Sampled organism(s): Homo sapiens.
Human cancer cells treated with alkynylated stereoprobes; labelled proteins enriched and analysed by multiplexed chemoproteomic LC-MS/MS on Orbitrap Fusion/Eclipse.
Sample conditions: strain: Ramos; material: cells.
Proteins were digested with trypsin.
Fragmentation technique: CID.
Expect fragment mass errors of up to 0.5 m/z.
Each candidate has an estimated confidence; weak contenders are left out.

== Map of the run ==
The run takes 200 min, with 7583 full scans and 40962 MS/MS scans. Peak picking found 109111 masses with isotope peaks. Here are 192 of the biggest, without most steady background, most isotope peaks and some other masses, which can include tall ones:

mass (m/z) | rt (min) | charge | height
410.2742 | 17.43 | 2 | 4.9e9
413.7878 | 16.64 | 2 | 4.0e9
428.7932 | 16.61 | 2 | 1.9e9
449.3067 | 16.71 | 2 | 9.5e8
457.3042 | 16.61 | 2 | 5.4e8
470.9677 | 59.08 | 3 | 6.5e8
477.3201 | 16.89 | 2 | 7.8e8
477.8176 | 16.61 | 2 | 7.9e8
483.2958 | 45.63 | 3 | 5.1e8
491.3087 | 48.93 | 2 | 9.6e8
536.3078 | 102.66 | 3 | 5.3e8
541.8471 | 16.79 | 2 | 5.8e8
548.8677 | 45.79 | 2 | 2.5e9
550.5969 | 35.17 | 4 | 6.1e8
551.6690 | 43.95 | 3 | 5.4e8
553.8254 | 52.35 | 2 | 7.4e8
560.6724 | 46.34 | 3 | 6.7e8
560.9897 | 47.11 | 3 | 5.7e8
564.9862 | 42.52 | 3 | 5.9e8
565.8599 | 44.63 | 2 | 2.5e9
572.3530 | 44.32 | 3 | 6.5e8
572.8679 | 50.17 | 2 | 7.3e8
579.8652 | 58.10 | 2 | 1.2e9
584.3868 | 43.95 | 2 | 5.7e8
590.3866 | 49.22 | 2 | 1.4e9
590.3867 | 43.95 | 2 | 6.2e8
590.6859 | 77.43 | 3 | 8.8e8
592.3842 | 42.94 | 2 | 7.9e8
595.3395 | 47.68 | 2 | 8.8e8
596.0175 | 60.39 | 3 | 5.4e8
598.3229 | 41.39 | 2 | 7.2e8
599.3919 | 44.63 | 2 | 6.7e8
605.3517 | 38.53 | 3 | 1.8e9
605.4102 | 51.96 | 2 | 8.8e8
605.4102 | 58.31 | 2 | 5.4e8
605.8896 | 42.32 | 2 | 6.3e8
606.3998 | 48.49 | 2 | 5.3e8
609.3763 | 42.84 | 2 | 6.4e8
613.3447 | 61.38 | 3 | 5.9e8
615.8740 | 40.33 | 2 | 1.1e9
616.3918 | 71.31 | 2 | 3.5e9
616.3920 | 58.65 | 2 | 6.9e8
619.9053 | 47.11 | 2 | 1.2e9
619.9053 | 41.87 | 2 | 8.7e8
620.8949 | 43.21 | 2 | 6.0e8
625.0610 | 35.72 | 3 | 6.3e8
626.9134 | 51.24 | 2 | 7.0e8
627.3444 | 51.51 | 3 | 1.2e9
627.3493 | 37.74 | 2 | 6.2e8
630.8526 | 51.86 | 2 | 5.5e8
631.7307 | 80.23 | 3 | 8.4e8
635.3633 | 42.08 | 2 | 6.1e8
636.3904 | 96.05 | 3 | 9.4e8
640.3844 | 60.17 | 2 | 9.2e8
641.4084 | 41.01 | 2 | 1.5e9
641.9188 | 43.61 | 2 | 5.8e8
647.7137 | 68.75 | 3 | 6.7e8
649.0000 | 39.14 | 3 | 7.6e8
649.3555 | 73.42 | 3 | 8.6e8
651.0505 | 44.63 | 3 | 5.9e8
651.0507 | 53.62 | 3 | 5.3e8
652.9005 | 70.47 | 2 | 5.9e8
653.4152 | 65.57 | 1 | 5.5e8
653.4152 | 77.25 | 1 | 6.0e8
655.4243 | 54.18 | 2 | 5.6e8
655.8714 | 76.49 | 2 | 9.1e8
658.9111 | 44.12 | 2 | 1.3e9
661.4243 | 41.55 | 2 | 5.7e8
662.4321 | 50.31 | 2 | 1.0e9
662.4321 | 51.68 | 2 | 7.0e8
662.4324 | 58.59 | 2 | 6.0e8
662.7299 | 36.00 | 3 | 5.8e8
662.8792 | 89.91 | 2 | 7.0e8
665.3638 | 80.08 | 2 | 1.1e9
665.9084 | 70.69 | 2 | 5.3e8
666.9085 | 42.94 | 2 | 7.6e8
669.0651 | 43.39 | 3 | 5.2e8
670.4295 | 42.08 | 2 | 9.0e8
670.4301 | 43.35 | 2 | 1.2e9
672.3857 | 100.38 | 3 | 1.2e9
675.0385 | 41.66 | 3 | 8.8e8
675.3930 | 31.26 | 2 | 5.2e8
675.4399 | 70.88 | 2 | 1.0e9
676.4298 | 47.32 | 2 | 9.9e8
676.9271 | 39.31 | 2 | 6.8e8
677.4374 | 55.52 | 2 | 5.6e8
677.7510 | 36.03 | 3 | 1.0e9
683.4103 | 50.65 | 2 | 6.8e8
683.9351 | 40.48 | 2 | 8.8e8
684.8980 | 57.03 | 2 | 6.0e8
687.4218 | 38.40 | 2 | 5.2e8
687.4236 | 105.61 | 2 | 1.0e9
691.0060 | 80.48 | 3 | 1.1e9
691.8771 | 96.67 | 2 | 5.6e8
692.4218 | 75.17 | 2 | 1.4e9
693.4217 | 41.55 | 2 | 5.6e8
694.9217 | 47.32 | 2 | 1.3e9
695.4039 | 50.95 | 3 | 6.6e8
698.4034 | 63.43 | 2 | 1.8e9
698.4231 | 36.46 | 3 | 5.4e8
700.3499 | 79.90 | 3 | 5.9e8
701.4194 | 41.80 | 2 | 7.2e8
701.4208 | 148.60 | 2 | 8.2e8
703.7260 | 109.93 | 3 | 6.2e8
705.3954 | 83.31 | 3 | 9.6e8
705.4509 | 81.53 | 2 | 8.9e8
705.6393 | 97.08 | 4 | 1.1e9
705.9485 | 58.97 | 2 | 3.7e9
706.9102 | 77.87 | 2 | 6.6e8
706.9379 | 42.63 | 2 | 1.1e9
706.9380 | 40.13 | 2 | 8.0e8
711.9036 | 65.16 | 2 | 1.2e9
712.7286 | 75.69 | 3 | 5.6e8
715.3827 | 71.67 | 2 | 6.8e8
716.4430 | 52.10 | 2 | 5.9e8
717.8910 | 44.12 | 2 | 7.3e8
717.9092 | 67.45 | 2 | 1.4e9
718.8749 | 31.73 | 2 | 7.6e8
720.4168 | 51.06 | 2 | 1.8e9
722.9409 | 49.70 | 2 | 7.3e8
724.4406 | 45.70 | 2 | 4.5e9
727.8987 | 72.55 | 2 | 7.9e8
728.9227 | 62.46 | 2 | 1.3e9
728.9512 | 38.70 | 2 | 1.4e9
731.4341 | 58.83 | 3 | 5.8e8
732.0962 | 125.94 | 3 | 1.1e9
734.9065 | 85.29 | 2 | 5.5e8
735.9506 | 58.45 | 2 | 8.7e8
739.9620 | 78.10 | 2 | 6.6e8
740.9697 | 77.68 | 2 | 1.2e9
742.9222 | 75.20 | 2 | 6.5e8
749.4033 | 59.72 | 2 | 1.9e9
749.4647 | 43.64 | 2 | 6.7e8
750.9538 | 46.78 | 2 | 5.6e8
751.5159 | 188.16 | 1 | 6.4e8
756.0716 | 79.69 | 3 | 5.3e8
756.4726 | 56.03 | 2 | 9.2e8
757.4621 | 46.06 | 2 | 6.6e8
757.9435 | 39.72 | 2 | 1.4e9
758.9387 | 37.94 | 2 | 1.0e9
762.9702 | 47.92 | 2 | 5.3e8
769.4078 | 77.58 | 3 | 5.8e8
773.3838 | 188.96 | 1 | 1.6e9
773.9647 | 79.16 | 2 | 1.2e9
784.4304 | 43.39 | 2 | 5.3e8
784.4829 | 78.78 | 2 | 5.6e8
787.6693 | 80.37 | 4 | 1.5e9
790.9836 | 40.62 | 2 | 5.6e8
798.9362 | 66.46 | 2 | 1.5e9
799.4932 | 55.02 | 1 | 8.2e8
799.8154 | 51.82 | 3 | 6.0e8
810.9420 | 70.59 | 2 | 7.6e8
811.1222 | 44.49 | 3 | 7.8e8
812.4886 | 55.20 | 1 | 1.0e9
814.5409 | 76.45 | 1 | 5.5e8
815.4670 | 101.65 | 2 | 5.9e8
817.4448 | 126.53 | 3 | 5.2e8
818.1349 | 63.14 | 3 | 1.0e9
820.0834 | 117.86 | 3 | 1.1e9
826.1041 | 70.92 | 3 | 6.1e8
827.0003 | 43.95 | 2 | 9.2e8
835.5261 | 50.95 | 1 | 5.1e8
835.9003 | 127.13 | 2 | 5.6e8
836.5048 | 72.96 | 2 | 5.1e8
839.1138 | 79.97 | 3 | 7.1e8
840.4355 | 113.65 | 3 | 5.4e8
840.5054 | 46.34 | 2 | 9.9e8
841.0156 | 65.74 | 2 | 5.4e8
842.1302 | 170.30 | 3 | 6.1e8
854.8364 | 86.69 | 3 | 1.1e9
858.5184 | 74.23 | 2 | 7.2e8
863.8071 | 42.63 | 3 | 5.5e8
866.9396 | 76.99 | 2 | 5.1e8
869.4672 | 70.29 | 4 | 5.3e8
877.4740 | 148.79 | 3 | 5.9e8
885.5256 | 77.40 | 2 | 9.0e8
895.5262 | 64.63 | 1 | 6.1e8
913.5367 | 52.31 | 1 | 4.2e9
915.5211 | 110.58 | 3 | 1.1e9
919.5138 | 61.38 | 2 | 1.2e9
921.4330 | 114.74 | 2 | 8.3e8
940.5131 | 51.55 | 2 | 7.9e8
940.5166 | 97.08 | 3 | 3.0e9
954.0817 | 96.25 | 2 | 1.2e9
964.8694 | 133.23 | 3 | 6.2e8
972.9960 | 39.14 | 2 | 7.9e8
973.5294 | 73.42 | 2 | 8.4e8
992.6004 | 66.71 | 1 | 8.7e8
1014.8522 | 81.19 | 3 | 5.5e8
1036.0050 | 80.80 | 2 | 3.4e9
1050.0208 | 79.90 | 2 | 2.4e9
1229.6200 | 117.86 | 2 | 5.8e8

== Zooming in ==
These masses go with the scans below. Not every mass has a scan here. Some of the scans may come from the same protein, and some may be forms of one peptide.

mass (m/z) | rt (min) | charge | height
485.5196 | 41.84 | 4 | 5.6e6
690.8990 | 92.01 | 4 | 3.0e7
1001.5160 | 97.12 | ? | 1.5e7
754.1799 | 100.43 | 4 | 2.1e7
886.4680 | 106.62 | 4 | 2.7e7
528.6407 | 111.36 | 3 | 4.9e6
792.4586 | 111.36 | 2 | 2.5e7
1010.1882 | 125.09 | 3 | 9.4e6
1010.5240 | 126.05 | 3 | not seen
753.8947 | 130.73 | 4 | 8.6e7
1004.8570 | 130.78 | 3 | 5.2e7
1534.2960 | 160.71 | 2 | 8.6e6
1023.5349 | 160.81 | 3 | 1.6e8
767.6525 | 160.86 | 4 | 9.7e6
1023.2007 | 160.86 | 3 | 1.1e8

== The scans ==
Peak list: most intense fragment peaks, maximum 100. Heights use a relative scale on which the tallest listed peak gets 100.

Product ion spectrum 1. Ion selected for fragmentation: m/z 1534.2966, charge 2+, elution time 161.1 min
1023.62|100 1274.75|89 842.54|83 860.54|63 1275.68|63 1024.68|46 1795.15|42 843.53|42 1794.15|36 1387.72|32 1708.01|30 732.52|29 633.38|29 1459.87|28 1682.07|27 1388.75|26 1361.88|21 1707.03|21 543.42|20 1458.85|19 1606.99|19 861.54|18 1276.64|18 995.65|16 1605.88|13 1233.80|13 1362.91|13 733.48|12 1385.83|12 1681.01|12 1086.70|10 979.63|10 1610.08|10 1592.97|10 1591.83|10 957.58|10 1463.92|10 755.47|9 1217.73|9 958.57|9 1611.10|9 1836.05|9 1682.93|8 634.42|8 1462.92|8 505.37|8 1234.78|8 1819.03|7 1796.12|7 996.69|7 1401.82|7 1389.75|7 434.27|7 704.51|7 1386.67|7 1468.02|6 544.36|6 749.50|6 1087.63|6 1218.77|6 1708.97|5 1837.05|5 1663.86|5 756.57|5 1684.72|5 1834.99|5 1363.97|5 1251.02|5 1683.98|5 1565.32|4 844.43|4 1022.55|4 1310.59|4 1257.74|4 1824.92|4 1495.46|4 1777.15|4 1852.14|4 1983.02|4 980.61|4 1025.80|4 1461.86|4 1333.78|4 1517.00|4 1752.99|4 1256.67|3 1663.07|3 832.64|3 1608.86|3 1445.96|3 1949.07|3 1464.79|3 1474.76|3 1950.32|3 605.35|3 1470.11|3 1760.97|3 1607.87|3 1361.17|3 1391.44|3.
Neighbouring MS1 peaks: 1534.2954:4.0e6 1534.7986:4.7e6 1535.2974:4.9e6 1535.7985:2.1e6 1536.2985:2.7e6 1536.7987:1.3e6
Proposed sequence: [+304.2071]-EAQVQYPLQTFAIGMEDSPDLLAAR [firm, 99%]
Peak assignments: y5 (543.42); y7 (755.47); y8 (842.54); y9 (957.58); y10 (1086.70); y11 (1217.73); y12 (1274.75); y13 (1387.72); y14 (1458.85); y15 (1605.88); y16 (1707.03); y17 (1834.99); b1 (434.27); b2 (505.37); b3 (633.38); b4 (732.52); b5 (860.54); b6 (1023.62); b8 (1233.80); b9 (1361.88); b10 (1462.92); b11 (1610.08); b12 (1681.01); b13 (1794.15); y12-18 (1256.67); y12-17 (1257.74); b10-17 (1445.96); b11-18 (1591.83); b12-18 (1663.07); b12-17 (1663.86); b13-17 (1777.15); a3 (605.35); a4 (704.51); a5 (832.64); a6 (995.65); a9 (1333.78); y5+i (544.36); b3+i (634.42); b4+i (733.48); y7+i (756.57); y8+i (843.53); b5+i (861.54); b6+i (1024.68); y10+i (1087.63); y11+i (1218.77); b8+i (1234.78); y12+i (1275.68); b9+i (1362.91); y13+i (1388.75); b11+i (1611.10); b13+i (1795.15)

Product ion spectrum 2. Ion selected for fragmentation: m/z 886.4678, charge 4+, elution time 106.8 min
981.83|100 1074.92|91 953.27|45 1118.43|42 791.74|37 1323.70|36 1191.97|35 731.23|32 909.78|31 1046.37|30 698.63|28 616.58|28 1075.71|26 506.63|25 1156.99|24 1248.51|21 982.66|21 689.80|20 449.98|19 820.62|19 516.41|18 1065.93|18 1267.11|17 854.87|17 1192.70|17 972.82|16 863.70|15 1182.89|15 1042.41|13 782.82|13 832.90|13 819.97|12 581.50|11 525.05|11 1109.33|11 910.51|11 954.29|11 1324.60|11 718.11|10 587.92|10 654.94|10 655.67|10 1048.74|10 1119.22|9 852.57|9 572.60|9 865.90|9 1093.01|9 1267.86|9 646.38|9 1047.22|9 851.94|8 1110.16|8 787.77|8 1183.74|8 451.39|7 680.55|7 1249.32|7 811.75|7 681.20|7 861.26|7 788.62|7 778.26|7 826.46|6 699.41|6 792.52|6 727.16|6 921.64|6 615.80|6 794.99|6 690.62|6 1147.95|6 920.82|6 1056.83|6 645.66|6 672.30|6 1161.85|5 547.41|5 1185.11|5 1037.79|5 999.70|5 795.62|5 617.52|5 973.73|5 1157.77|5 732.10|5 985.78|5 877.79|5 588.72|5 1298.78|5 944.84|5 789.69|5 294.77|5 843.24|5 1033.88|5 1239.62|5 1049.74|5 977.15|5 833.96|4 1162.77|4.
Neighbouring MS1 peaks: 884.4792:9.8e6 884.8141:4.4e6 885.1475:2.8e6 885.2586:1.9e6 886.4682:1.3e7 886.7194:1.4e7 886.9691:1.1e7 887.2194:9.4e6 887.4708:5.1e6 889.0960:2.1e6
Proposed sequence: K[+304.2071]NTDSVVIFSGEGSDELTQGYIYFHK[+304.2071] [firm, 99%]
Peak assignments: y1 (451.39); y4(2+) (449.98); y6(2+) (587.92); y7(2+) (616.58); y9(2+) (731.23); y12(2+) (909.78); y13(2+) (953.27); y14(2+) (981.83); y15(2+) (1046.37); y16(2+) (1074.92); y17(2+) (1118.43); y18(2+) (1191.97); y19(2+) (1248.51); b2 (547.41); b7 (1048.74); b7(2+) (525.05); b8 (1161.85); b8(2+) (581.50); b10(2+) (698.63); b12(2+) (791.74); b13(2+) (819.97); b14(2+) (863.70); b17(2+) (1042.41); b18(2+) (1093.01); b19(2+) (1156.99); b20(2+) (1185.11); b21(2+) (1267.11); b9(2+) or y14(3+) (654.94); b7+i (1049.74); b8+i (1162.77)

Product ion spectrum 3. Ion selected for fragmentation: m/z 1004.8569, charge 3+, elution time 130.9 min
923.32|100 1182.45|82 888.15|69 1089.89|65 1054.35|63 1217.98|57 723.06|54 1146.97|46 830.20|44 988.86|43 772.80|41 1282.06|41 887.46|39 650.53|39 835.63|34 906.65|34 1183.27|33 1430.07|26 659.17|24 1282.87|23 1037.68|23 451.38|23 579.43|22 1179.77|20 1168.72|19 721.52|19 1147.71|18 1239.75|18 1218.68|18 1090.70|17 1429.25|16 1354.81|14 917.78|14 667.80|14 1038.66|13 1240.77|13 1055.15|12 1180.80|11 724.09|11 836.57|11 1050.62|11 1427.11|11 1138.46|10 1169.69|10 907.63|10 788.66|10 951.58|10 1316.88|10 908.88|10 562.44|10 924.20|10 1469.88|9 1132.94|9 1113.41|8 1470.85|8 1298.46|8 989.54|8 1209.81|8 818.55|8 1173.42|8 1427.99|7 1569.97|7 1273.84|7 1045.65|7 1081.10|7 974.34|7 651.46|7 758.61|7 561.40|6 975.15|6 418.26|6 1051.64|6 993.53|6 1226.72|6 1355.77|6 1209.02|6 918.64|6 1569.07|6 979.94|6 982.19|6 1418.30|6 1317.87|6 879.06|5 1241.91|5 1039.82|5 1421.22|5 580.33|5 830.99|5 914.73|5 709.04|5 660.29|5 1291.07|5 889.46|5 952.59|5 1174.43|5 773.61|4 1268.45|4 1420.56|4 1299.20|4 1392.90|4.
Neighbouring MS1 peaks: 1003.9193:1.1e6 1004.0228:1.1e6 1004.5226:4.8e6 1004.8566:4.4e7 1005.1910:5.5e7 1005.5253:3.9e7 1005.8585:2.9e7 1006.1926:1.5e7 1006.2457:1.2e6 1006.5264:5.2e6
Proposed sequence: [+304.2071]-ILQEYVEHQVDDAMMANAAQK[+304.2071] [firm, 99%]
Peak assignments: y1 (451.38); y2 (579.43); y3 (650.53); y4 (721.52); y5 (835.63); y6 (906.65); y7 (1037.68); y8 (1168.72); y9 (1239.75); y10 (1354.81); y11 (1469.88); y14(2+) (917.78); y15(2+) (982.19); y17(2+) (1113.41); y20(2+) (1298.46); b4 (788.66); b5 (951.58); b6 (1050.62); b7 (1179.77); b8 (1316.88); b8(2+) (659.17); b9(2+) (723.06); b10(2+) (772.80); b11(2+) (830.20); b12(2+) (887.46); b13(2+) (923.32); b14(2+) (988.86); b15(2+) (1054.35); b16(2+) (1089.89); b17(2+) (1146.97); b18(2+) (1182.45); b19(2+) (1217.98); b20(2+) (1282.06); y2-17 (562.44); y5-17 (818.55); y2+i (580.33); y3+i (651.46); y5+i (836.57); y6+i (907.63); b5+i (952.59); y7+i (1038.66); b6+i (1051.64); y8+i (1169.69); b7+i (1180.80); y9+i (1240.77); b8+i (1317.87); y10+i (1355.77); y11+i (1470.85)

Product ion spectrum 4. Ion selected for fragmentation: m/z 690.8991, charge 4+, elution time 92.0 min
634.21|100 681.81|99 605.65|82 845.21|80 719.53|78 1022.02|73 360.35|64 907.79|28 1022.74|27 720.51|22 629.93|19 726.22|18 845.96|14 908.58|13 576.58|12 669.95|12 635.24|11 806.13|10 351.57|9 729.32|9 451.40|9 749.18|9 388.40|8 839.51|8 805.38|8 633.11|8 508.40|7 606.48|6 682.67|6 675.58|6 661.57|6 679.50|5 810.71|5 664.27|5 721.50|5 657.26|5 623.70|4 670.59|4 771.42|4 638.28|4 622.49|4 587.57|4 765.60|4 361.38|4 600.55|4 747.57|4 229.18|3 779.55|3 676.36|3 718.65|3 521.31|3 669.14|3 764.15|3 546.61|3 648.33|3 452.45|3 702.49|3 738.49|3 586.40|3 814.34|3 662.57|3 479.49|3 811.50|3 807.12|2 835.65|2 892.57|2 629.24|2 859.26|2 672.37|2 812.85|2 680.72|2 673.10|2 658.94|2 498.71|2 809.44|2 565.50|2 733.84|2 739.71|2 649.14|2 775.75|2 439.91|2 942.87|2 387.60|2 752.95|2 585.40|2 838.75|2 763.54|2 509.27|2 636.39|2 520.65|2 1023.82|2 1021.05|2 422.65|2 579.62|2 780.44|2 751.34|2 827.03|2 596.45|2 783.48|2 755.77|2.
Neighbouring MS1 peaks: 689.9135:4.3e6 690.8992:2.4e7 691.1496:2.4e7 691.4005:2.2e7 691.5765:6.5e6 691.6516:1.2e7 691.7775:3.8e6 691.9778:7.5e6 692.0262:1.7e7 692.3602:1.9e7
Proposed sequence: VEPFLPGHYEVLDLK[+304.2071]PNGK[+304.2071] [firm, 99%]
Peak assignments: y1 (451.40); y2 (508.40); y3 (622.49); y4 (719.53); y4(2+) (360.35); y17(3+) (845.21); b2 (229.18); b5 (586.40); b13(2+) (749.18); b15(2+) (1022.02); b15(3+) (681.81); y5(2+) or b10-18(2+) (576.58); y1+i (452.45); y2+i (509.27); y4+i (720.51)

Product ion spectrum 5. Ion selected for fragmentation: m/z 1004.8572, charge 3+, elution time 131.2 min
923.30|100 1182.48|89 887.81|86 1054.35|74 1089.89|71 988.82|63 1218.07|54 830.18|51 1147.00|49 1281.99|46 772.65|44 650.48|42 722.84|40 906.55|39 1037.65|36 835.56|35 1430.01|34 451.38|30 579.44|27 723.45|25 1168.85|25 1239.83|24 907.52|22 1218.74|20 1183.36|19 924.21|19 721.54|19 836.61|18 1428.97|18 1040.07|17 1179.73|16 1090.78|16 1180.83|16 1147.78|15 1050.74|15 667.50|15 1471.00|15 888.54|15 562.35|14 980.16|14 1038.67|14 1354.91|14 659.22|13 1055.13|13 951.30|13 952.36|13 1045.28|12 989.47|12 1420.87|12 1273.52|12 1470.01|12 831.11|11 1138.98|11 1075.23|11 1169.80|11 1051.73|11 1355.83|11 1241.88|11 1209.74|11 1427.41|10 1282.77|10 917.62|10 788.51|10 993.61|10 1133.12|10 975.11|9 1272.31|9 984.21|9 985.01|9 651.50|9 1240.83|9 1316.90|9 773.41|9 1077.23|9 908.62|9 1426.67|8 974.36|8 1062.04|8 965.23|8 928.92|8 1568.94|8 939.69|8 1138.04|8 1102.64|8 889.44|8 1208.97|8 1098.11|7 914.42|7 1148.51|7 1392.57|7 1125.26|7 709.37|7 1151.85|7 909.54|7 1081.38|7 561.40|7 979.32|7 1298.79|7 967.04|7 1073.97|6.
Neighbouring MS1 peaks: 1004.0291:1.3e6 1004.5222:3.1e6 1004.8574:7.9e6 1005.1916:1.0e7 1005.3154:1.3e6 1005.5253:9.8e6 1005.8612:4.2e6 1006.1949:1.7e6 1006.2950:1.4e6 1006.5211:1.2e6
The same precursor as scan 3 and at about the same time. The peaks in common include scan 3's y2, y3, y4, y5, y6, y7, y9 and y14(2+).
Proposed sequence: [+304.2071]-ILQEYVEHQVDDAMMANAAQK[+304.2071] [firm, 99%]
Peak assignments: y1 (451.38); y2 (579.44); y3 (650.48); y4 (721.54); y5 (835.56); y6 (906.55); y7 (1037.65); y9 (1239.83); y12 (1568.94); y14(2+) (917.62); y19(2+) (1241.88); b4 (788.51); b6 (1050.74); b7 (1179.73); b8 (1316.90); b8(2+) (659.22); b9(2+) (722.84); b10(2+) (772.65); b11(2+) (830.18); b12(2+) (887.81); b13(2+) (923.30); b14(2+) (988.82); b15(2+) (1054.35); b16(2+) (1089.89); b17(2+) (1147.00); b18(2+) (1182.48); b19(2+) (1218.07); b20(2+) (1281.99); y2-18 (561.40); y6-18 (888.54); b8-18 (1298.79); b15-18(2+) (1045.28); y3+i (651.50); y5+i (836.61); y6-18+i (889.44); y6+i (907.52); y7+i (1038.67); b6+i (1051.73); y9+i (1240.83)

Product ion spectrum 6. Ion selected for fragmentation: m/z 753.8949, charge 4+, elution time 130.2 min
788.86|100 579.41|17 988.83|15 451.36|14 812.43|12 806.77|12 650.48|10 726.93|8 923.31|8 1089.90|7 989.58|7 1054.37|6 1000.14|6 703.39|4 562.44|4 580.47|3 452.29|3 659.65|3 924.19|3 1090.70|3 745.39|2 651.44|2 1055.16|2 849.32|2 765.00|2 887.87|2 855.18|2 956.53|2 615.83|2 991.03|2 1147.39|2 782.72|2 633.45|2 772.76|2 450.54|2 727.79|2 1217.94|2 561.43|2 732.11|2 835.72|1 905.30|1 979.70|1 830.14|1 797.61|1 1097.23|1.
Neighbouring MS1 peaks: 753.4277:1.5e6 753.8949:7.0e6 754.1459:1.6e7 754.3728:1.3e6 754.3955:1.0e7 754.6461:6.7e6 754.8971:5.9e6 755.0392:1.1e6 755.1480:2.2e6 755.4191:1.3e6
The same neutral mass as scan 5, at another charge. The peaks in common include scan 5's b13(2+), b14(2+), y1, y2 and y3.
Proposed sequence: [+304.2071]-ILQEYVEHQVDDAMMANAAQK[+304.2071] [firm, 99%]
Peak assignments: y1 (451.36); y2 (579.41); y3 (650.48); b13(2+) (923.31); b14(2+) (988.83); y2-17 (562.44); y1+i (452.29); y2+i (580.47); y3+i (651.44)

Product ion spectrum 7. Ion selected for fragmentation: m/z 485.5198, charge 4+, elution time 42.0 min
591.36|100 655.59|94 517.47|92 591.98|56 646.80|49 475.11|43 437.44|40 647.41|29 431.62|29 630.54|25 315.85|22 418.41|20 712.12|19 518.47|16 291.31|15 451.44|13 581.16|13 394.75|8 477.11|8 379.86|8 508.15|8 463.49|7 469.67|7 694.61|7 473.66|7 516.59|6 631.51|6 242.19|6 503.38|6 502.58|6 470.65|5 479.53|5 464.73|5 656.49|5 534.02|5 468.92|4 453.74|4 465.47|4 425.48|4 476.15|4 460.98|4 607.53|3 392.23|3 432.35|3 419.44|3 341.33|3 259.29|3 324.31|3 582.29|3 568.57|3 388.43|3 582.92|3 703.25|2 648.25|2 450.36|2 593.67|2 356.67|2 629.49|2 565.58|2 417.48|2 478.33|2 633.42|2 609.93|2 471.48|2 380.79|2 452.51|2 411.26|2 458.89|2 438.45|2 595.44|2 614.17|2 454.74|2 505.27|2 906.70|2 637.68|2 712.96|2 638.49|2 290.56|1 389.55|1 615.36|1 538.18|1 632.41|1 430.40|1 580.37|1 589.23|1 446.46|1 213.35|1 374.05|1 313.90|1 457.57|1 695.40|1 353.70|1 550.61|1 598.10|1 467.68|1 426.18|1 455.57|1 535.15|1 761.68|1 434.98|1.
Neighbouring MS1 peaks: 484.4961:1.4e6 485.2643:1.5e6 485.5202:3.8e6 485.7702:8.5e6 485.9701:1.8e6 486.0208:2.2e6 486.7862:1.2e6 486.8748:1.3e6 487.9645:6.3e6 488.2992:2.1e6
Proposed sequence: [+304.2071]-IVLQN[+0.9840]GAHEVFNHR [good, 95%]
Peak assignments: y9(2+) (534.02); y10(2+) (591.36); y10(3+) (394.75); y11(2+) (655.59); y12(2+) (712.12); y12(3+) (475.11); b1 (418.41); b2 (517.47); b3 (630.54); b3(2+) (315.85); b4(2+) (379.86); y11-18(3+) or y11-17(3+) (431.62); y11(3+) or b5(2+) (437.44); b1+i (419.44); b2+i (518.47); b3+i (631.51)

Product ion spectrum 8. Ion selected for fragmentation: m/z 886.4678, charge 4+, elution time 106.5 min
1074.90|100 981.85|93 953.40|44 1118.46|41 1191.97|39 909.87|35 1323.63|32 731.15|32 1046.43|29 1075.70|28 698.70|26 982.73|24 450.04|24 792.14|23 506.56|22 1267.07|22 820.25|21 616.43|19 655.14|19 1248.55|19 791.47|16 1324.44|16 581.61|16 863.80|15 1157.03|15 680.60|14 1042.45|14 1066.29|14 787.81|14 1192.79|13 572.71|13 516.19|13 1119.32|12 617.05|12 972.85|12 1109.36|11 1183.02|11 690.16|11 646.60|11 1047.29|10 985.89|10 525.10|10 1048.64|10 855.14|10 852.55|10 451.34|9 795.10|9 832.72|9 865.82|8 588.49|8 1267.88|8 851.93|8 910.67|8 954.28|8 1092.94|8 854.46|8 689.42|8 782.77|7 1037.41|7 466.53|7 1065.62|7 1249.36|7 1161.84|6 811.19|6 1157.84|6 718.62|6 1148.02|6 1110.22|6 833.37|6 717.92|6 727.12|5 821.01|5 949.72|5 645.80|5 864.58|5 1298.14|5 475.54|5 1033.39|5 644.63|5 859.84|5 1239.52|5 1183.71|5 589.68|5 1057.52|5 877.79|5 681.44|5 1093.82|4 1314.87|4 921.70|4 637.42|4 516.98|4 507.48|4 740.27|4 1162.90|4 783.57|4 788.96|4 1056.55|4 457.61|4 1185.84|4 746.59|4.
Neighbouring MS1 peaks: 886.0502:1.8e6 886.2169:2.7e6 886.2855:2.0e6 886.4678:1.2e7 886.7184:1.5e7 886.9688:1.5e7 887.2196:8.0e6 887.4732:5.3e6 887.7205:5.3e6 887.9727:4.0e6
Same precursor as scan 2 and at about the same time. The peaks in common include scan 2's y12(2+), y13(2+), y14(2+), y15(2+), y16(2+), y17(2+), y18(2+) and y19(2+).
Proposed sequence: K[+304.2071]NTDSVVIFSGEGSDELTQGYIYFHK[+304.2071] [firm, 98%]
Peak assignments: y1 (451.34); y2 (588.49); y4(2+) (450.04); y5(2+) (506.56); y7(2+) (616.43); y8(2+) (680.60); y9(2+) (731.15); y11(2+) (851.93); y12(2+) (909.87); y13(2+) (953.40); y14(2+) (981.85); y15(2+) (1046.43); y16(2+) (1074.90); y17(2+) (1118.46); y18(2+) (1191.97); y19(2+) (1248.55); b6 (949.72); b7 (1048.64); b7(2+) (525.10); b8 (1161.84); b8(2+) (581.61); b10(2+) (698.70); b12(2+) (791.47); b13(2+) (820.25); b14(2+) (863.80); b17(2+) (1042.45); b18(2+) (1092.94); b19(2+) (1157.03); b21(2+) (1267.07); b22(2+) (1323.63); b8+i (1162.90)

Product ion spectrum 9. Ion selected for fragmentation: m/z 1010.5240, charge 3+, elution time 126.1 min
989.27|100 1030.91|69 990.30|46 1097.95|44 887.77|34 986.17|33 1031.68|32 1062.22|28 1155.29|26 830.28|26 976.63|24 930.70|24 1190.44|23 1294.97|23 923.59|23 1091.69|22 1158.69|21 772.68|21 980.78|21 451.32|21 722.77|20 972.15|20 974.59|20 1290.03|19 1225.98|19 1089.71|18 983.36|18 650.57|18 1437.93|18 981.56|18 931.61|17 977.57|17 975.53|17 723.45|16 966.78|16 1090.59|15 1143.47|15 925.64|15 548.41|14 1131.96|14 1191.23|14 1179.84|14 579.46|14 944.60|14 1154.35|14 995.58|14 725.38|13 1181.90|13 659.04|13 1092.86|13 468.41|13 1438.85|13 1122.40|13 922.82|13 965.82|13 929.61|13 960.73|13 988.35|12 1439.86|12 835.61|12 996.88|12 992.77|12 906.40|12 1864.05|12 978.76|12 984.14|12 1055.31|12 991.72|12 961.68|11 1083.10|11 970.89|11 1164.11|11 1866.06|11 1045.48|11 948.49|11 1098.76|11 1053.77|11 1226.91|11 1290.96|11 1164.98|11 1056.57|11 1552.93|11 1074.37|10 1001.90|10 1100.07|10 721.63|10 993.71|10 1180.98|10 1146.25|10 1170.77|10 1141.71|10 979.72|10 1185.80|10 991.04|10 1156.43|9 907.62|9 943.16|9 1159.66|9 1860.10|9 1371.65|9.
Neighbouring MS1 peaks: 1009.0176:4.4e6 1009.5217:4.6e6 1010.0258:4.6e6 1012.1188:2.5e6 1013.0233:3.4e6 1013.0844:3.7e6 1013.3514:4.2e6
Proposed sequence: [+304.2071]-ILQEYVEHQVDDAMM[+15.9949]ANAAQK[+304.2071] selected as M+1 [good, 90%]; [+304.2071]-ILQEYVEHQVDDAM[+15.9949]MANAAQK[+304.2071] selected as M+1 [speculative, 5%]
Peak assignments (first sequence): y1 (451.32); y2 (579.46); y3 (650.57); y4 (721.63); y5 (835.61); y6 (906.40); y14(2+) (925.64); y18(2+) (1185.80); b7 (1179.84); b8(2+) (659.04); b10(2+) (772.68); b11(2+) (830.28); b12(2+) (887.77); b15(2+) (1062.22); b16(2+) (1097.95); b18(2+) (1190.44); b19(2+) (1225.98); y16-18(2+) or y16-17(2+) (1030.91); b7+i (1180.98)

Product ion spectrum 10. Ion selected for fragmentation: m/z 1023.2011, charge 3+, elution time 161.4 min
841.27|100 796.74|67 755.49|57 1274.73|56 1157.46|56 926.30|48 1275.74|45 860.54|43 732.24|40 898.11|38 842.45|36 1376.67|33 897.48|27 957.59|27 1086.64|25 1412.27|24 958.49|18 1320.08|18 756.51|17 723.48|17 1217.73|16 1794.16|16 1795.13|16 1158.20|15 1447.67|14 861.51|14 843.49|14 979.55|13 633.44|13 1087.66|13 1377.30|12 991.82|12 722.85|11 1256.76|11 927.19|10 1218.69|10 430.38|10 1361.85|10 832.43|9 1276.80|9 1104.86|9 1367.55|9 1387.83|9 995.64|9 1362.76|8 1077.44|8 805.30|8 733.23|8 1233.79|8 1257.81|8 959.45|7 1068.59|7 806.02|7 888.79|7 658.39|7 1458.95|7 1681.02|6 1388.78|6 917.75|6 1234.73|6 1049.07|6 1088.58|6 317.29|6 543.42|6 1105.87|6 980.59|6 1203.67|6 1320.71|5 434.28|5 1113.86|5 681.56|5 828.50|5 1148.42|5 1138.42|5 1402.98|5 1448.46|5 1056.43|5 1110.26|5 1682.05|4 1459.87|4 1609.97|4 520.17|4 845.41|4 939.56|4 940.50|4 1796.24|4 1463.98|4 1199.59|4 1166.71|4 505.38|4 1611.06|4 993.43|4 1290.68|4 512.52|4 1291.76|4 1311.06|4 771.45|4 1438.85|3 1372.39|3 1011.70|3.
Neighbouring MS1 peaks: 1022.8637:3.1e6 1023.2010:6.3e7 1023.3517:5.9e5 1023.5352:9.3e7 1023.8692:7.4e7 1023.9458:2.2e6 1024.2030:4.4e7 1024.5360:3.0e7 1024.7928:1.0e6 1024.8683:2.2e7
Same neutral mass as scan 1, at another charge and at about the same time. The peaks in common include that scan's y5, y7, y9, y10, y11, y12, y13 and y14.
Proposed sequence: [+304.2071]-EAQVQYPLQTFAIGMEDSPDLLAAR [firm, 99%]
Peak assignments: y3 (317.29); y4 (430.38); y5 (543.42); y6 (658.39); y7 (755.49); y9 (957.59); y10 (1086.64); y11 (1217.73); y12 (1274.73); y13 (1387.83); y14 (1458.95); b1 (434.28); b2 (505.38); b3 (633.44); b5 (860.54); b8 (1233.79); b9 (1361.85); b10(2+) (732.24); b11 (1609.97); b12 (1681.02); b12(2+) (841.27); b13 (1794.16); b13(2+) (897.48); b14(2+) (926.30); b15(2+) (991.82); b17(2+) (1113.86); b18(2+) (1157.46); b21(2+) (1320.08); b22(2+) (1376.67); b24(2+) (1447.67); y9-18 (939.56); y10-18 (1068.59); y11-18 (1199.59); b22-18(2+) (1367.55); b23-18(2+) (1402.98); a6 (995.64); y20(2+) or b17-18(2+) (1104.86); y7+i (756.51); b5+i (861.51); y9+i (958.49); y10+i (1087.66); y11+i (1218.69); b8+i (1234.73); y12+i (1275.74); b9+i (1362.76); y13+i (1388.78); y14+i (1459.87); b11+i (1611.06); b12+i (1682.05); b13+i (1795.13)

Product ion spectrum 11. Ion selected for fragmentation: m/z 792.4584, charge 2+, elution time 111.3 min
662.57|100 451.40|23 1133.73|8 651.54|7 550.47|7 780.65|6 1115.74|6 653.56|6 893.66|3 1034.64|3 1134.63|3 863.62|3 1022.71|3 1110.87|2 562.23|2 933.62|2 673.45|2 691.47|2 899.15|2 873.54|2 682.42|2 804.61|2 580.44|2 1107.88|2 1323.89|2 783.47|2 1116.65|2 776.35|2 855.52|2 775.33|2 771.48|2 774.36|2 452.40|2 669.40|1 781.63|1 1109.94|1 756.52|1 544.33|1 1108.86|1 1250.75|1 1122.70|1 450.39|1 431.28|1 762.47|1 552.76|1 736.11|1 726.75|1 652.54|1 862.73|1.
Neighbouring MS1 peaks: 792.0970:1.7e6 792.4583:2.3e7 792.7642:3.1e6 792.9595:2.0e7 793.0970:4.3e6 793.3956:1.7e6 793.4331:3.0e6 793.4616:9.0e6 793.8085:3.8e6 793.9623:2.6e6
Proposed sequence: LFPGFEIETVK[+304.2071] [firm, 99%]
Peak assignments: y1 (451.40); y2 (550.47); y3 (651.54); y4 (780.65); y5 (893.66); y6 (1022.71); y9(2+) (662.57); b6 (691.47); b8 (933.62); b9 (1034.64); b10 (1133.73); y9-18(2+) (653.56); b6-18 (673.45); b10-18 (1115.74); y1+i (452.40); y3+i (652.54); y4+i (781.63); b10-18+i (1116.65); b10+i (1134.63)

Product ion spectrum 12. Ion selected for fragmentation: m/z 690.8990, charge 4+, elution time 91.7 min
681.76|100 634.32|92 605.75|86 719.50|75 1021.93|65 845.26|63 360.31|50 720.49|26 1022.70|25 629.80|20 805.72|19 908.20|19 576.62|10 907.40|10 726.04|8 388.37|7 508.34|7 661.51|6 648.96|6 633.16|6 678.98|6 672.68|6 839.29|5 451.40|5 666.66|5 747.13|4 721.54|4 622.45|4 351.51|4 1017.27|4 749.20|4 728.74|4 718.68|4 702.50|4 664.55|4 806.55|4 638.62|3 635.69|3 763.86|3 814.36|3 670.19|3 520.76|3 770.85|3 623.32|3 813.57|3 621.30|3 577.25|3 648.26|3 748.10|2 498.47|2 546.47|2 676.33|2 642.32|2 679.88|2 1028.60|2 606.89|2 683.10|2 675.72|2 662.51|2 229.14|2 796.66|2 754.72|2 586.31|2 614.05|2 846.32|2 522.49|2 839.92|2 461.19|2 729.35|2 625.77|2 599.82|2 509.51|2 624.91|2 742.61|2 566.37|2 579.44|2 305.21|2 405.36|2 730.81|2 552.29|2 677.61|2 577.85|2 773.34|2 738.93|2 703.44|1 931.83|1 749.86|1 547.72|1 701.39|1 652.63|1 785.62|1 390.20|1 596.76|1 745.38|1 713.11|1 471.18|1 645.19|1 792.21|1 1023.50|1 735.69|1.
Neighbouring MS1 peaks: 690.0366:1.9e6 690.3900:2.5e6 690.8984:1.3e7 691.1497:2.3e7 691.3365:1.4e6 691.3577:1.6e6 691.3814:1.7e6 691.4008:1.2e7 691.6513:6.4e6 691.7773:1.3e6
Same precursor as scan 4 and at about the same time. Shared peaks include that scan's b15(2+), b15(3+), y1, y2, y3, y4, y4(2+) and y17(3+).
Proposed sequence: VEPFLPGHYEVLDLK[+304.2071]PNGK[+304.2071] [firm, 99%]
Peak assignments: y1 (451.40); y2 (508.34); y3 (622.45); y4 (719.50); y4(2+) (360.31); y14(3+) (726.04); y17(3+) (845.26); b2 (229.14); b5 (586.31); b14(2+) (805.72); b15(2+) (1021.93); b15(3+) (681.76); y5(2+) or b10-18(2+) (576.62); y2+i (509.51); y4+i (720.49)

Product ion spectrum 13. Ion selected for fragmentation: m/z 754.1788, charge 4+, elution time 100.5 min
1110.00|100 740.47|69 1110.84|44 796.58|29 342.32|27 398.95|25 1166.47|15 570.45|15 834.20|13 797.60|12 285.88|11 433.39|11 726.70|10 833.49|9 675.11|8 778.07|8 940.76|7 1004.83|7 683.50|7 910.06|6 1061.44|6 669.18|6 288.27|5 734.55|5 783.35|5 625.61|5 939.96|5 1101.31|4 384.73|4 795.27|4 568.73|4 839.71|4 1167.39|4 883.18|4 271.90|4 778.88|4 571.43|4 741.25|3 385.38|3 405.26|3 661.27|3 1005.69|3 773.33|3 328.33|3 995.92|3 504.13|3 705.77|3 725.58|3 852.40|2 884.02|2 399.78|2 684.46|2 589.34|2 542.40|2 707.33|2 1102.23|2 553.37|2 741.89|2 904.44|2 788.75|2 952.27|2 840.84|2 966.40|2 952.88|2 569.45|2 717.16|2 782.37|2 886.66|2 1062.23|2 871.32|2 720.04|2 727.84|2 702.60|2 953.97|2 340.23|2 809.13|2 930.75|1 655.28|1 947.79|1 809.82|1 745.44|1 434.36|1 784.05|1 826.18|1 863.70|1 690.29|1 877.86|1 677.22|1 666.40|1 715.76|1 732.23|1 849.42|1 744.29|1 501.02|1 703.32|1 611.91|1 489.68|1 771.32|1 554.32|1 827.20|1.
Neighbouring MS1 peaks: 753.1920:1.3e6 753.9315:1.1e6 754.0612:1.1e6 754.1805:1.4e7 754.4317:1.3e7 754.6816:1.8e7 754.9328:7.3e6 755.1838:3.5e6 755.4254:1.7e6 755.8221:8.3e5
Proposed sequence: [+304.2071]-QHIIPLENVTIDSIK[+304.2071]DEGDLR [firm, 99%]
Peak assignments: y2 (288.27); y5 (589.34); y10(2+) (726.70); y12(2+) (833.49); y15(2+) (1004.83); y17(2+) (1110.00); y17(3+) (740.47); y18(2+) (1166.47); y18(3+) (778.07); b1 (433.39); b2 (570.45); b2(2+) (285.88); b3 (683.50); b3(2+) (342.32); b4 (796.58); b4(2+) (398.95); b9(2+) (675.11); b10(2+) (725.58); b12(2+) (839.71); y3-18 (385.38); b2-17 (553.37); a1 (405.26); a2 (542.40); b1+i (434.36); b3+i (684.46); b4+i (797.60)

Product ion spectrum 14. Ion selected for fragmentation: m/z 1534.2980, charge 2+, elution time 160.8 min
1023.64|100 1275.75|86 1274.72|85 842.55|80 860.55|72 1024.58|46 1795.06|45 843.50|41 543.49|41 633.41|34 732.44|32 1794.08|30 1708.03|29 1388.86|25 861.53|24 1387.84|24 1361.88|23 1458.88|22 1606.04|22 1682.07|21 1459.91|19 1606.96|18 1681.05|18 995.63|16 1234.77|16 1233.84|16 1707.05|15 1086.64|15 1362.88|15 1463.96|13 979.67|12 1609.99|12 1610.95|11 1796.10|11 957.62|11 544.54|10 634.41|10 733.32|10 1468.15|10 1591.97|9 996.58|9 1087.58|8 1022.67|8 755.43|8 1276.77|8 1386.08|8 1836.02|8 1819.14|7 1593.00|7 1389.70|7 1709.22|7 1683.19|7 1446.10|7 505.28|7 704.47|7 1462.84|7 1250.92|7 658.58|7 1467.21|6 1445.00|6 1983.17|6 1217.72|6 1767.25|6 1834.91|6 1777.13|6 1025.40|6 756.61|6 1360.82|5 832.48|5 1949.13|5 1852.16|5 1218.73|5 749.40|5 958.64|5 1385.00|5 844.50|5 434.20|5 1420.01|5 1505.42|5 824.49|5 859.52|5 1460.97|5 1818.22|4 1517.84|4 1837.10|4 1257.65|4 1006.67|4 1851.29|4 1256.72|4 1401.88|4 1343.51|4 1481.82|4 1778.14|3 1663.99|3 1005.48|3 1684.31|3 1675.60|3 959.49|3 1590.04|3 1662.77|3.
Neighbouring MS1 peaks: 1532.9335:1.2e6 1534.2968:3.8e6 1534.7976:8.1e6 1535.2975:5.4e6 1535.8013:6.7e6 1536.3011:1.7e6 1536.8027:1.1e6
Same neutral mass as scan 10, in a different charge state. The peaks in common include that scan's y6, y7, y9, y10, y11, y12, y13 and y14.
Proposed sequence: [+304.2071]-EAQVQYPLQTFAIGMEDSPDLLAAR [firm, 99%]
Peak assignments: y5 (543.49); y6 (658.58); y7 (755.43); y8 (842.55); y9 (957.62); y10 (1086.64); y11 (1217.72); y12 (1274.72); y13 (1387.84); y14 (1458.88); y15 (1606.04); y16 (1707.05); y17 (1834.91); b2 (505.28); b3 (633.41); b4 (732.44); b5 (860.55); b6 (1023.64); b8 (1233.84); b9 (1361.88); b10 (1462.84); b11 (1609.99); b12 (1681.05); b13 (1794.08); y8-18 (824.49); y12-18 (1256.72); y12-17 (1257.65); b6-17 (1006.67); b10-18 (1445.00); b11-18 (1591.97); b13-17 (1777.13); a4 (704.47); a6 (995.63); y5+i (544.54); b3+i (634.41); b4+i (733.32); y8+i (843.50); b5+i (861.53); y9+i (958.64); b6+i (1024.58); y10+i (1087.58); y11+i (1218.73); y12+i (1275.75); b9+i (1362.88); y13+i (1388.86); b10-18+i (1446.10); y14+i (1459.91); y15+i (1606.96); b11+i (1610.95); b12+i (1682.07); b13-17+i (1778.14); y17+i (1836.02)

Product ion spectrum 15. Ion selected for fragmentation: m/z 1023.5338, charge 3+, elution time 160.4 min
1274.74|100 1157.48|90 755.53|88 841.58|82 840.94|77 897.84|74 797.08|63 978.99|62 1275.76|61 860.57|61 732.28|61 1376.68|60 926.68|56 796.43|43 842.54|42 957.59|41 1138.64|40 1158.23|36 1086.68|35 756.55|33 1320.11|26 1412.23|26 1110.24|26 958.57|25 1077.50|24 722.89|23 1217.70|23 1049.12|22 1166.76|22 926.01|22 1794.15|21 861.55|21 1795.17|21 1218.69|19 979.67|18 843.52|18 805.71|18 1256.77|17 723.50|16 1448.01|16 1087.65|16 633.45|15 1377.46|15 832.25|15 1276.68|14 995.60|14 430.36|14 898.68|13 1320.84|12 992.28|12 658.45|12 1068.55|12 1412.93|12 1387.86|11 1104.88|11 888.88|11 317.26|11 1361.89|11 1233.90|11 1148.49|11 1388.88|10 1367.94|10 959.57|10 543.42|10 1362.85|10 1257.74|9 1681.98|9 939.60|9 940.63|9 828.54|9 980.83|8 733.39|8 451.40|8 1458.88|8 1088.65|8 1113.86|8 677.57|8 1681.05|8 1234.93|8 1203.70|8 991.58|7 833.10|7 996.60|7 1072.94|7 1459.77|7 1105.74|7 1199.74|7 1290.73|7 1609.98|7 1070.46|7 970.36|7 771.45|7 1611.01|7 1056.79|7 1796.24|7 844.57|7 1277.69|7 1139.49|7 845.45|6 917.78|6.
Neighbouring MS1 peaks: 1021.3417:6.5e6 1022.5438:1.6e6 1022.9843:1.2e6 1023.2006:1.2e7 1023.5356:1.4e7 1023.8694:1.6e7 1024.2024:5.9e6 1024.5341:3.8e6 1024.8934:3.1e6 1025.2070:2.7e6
Compared with scan 10, the neutral mass is about 1.00 Da heavier. Recurring here: scan 10's y6, y7, y9, y10, y11, y12, y13 and y14.
Proposed sequence: [+304.2071]-EAQVQYPLQ[+0.9840]TFAIGMEDSPDLLAAR [tentative, 50%]; [+304.2071]-EAQVQ[+0.9840]YPLQTFAIGMEDSPDLLAAR [speculative, 20%]; [+304.2071]-EAQ[+0.9840]VQYPLQTFAIGMEDSPDLLAAR [speculative, 10%]; anything else [speculative, 20%]
Peak assignments (first sequence): y3 (317.26); y4 (430.36); y5 (543.42); y6 (658.45); y7 (755.53); y9 (957.59); y10 (1086.68); y11 (1217.70); y12 (1274.74); y13 (1387.86); y14 (1458.88); b3 (633.45); b5 (860.57); b8 (1233.90); b12 (1681.98); b12(2+) (841.58); b13(2+) (897.84); b14(2+) (926.68); b15(2+) (992.28); b16(2+) (1056.79); b18(2+) (1157.48); b21(2+) (1320.11); b22(2+) (1376.68); b23(2+) (1412.23); b24(2+) (1448.01); y9-18 (939.60); y9-17 (940.63); y10-18 (1068.55); y11-18 (1199.74); b14-18(2+) (917.78); b22-18(2+) (1367.94); a6 (995.60); y7+i (756.55); b5+i (861.55); y9+i (958.57); y10+i (1087.65); b8+i (1234.93); y12+i (1275.76); y13+i (1388.88); y14+i (1459.77)

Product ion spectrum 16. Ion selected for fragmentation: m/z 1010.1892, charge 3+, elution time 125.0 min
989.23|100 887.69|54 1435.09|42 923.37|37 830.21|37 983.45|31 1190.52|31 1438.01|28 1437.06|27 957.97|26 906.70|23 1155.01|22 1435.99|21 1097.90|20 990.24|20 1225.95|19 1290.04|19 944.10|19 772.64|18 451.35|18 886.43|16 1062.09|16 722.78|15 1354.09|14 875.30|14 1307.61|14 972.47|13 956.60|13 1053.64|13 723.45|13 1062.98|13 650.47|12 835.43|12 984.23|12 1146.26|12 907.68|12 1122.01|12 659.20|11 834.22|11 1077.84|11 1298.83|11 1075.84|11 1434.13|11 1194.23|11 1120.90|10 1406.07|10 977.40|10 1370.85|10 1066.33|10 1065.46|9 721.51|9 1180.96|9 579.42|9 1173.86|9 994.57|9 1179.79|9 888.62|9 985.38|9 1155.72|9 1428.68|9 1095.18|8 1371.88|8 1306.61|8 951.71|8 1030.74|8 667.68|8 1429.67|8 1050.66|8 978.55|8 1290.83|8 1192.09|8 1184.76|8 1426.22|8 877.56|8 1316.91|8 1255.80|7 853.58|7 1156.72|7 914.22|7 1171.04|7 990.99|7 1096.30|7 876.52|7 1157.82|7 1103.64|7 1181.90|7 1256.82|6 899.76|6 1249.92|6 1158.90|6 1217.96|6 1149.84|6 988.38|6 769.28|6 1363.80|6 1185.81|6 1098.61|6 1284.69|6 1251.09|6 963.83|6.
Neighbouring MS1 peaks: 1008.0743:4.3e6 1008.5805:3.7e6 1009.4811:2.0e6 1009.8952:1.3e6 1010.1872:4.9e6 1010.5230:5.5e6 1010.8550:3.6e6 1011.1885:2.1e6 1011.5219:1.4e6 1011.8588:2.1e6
Relative to scan 6, this peptide measures about 16.00 Da heavier. The peaks in common include that scan's b13(2+), y1, y2 and y3.
Proposed sequence: [+304.2071]-ILQEYVEHQVDDAMM[+15.9949]ANAAQK[+304.2071] [firm, 98%]
Peak assignments: y1 (451.35); y2 (579.42); y3 (650.47); y4 (721.51); y5 (835.43); y6 (906.70); y7 (1053.64); y8 (1184.76); y9 (1255.80); y10 (1370.85); y17(2+) (1120.90); y19(2+) (1249.92); y20(2+) (1306.61); b5 (951.71); b6 (1050.66); b7 (1179.79); b8 (1316.91); b10(2+) (772.64); b11(2+) (830.21); b12(2+) (887.69); b13(2+) (923.37); b15(2+) (1062.09); b16(2+) (1097.90); b18(2+) (1190.52); b19(2+) (1225.95); y6+i (907.68); y9+i (1256.82); y10+i (1371.88)

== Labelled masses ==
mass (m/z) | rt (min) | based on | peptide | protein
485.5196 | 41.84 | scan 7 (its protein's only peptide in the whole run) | [+304.2071]-IVLQN[+0.9840]GAHEVFNHR | CRYZ (rests on one peptide)
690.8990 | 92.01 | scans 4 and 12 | VEPFLPGHYEVLDLK[+304.2071]PNGK[+304.2071] | ASNS
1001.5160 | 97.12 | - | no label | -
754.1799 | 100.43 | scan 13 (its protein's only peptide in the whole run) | [+304.2071]-QHIIPLENVTIDSIK[+304.2071]DEGDLR | PLEKHF2 (rests on one peptide)
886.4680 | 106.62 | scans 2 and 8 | K[+304.2071]NTDSVVIFSGEGSDELTQGYIYFHK[+304.2071] | ASNS
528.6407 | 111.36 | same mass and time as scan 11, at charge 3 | LFPGFEIETVK[+304.2071] | ASNS
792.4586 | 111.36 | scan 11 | LFPGFEIETVK[+304.2071] | ASNS
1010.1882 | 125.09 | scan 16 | [+304.2071]-ILQEYVEHQVDDAMM[+15.9949]ANAAQK[+304.2071] | ASNS
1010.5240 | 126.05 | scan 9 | [+304.2071]-ILQEYVEHQVDDAMM[+15.9949]ANAAQK[+304.2071] selected as M+1 (site uncertain) | ASNS
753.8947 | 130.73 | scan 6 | [+304.2071]-ILQEYVEHQVDDAMMANAAQK[+304.2071] | ASNS
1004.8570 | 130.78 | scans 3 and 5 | [+304.2071]-ILQEYVEHQVDDAMMANAAQK[+304.2071] | ASNS
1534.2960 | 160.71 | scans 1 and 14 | [+304.2071]-EAQVQYPLQTFAIGMEDSPDLLAAR | ASNS
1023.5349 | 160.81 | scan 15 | [+304.2071]-EAQVQYPLQ[+0.9840]TFAIGMEDSPDLLAAR (site uncertain) | ASNS
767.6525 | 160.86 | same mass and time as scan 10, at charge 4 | [+304.2071]-EAQVQYPLQTFAIGMEDSPDLLAAR | ASNS
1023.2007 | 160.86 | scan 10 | [+304.2071]-EAQVQYPLQTFAIGMEDSPDLLAAR | ASNS

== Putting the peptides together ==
- Scans 1, 2, 3, 4, 5, 6, 8, 9, 10, 11, 12, 14, 15 and 16: 5 peptides of Asparagine synthetase [glutamine-hydrolyzing] (ASNS, P08243). These scans cover residues 177-195, 222-232, 276-300, 354-379 and 484-504 of its 561 residues.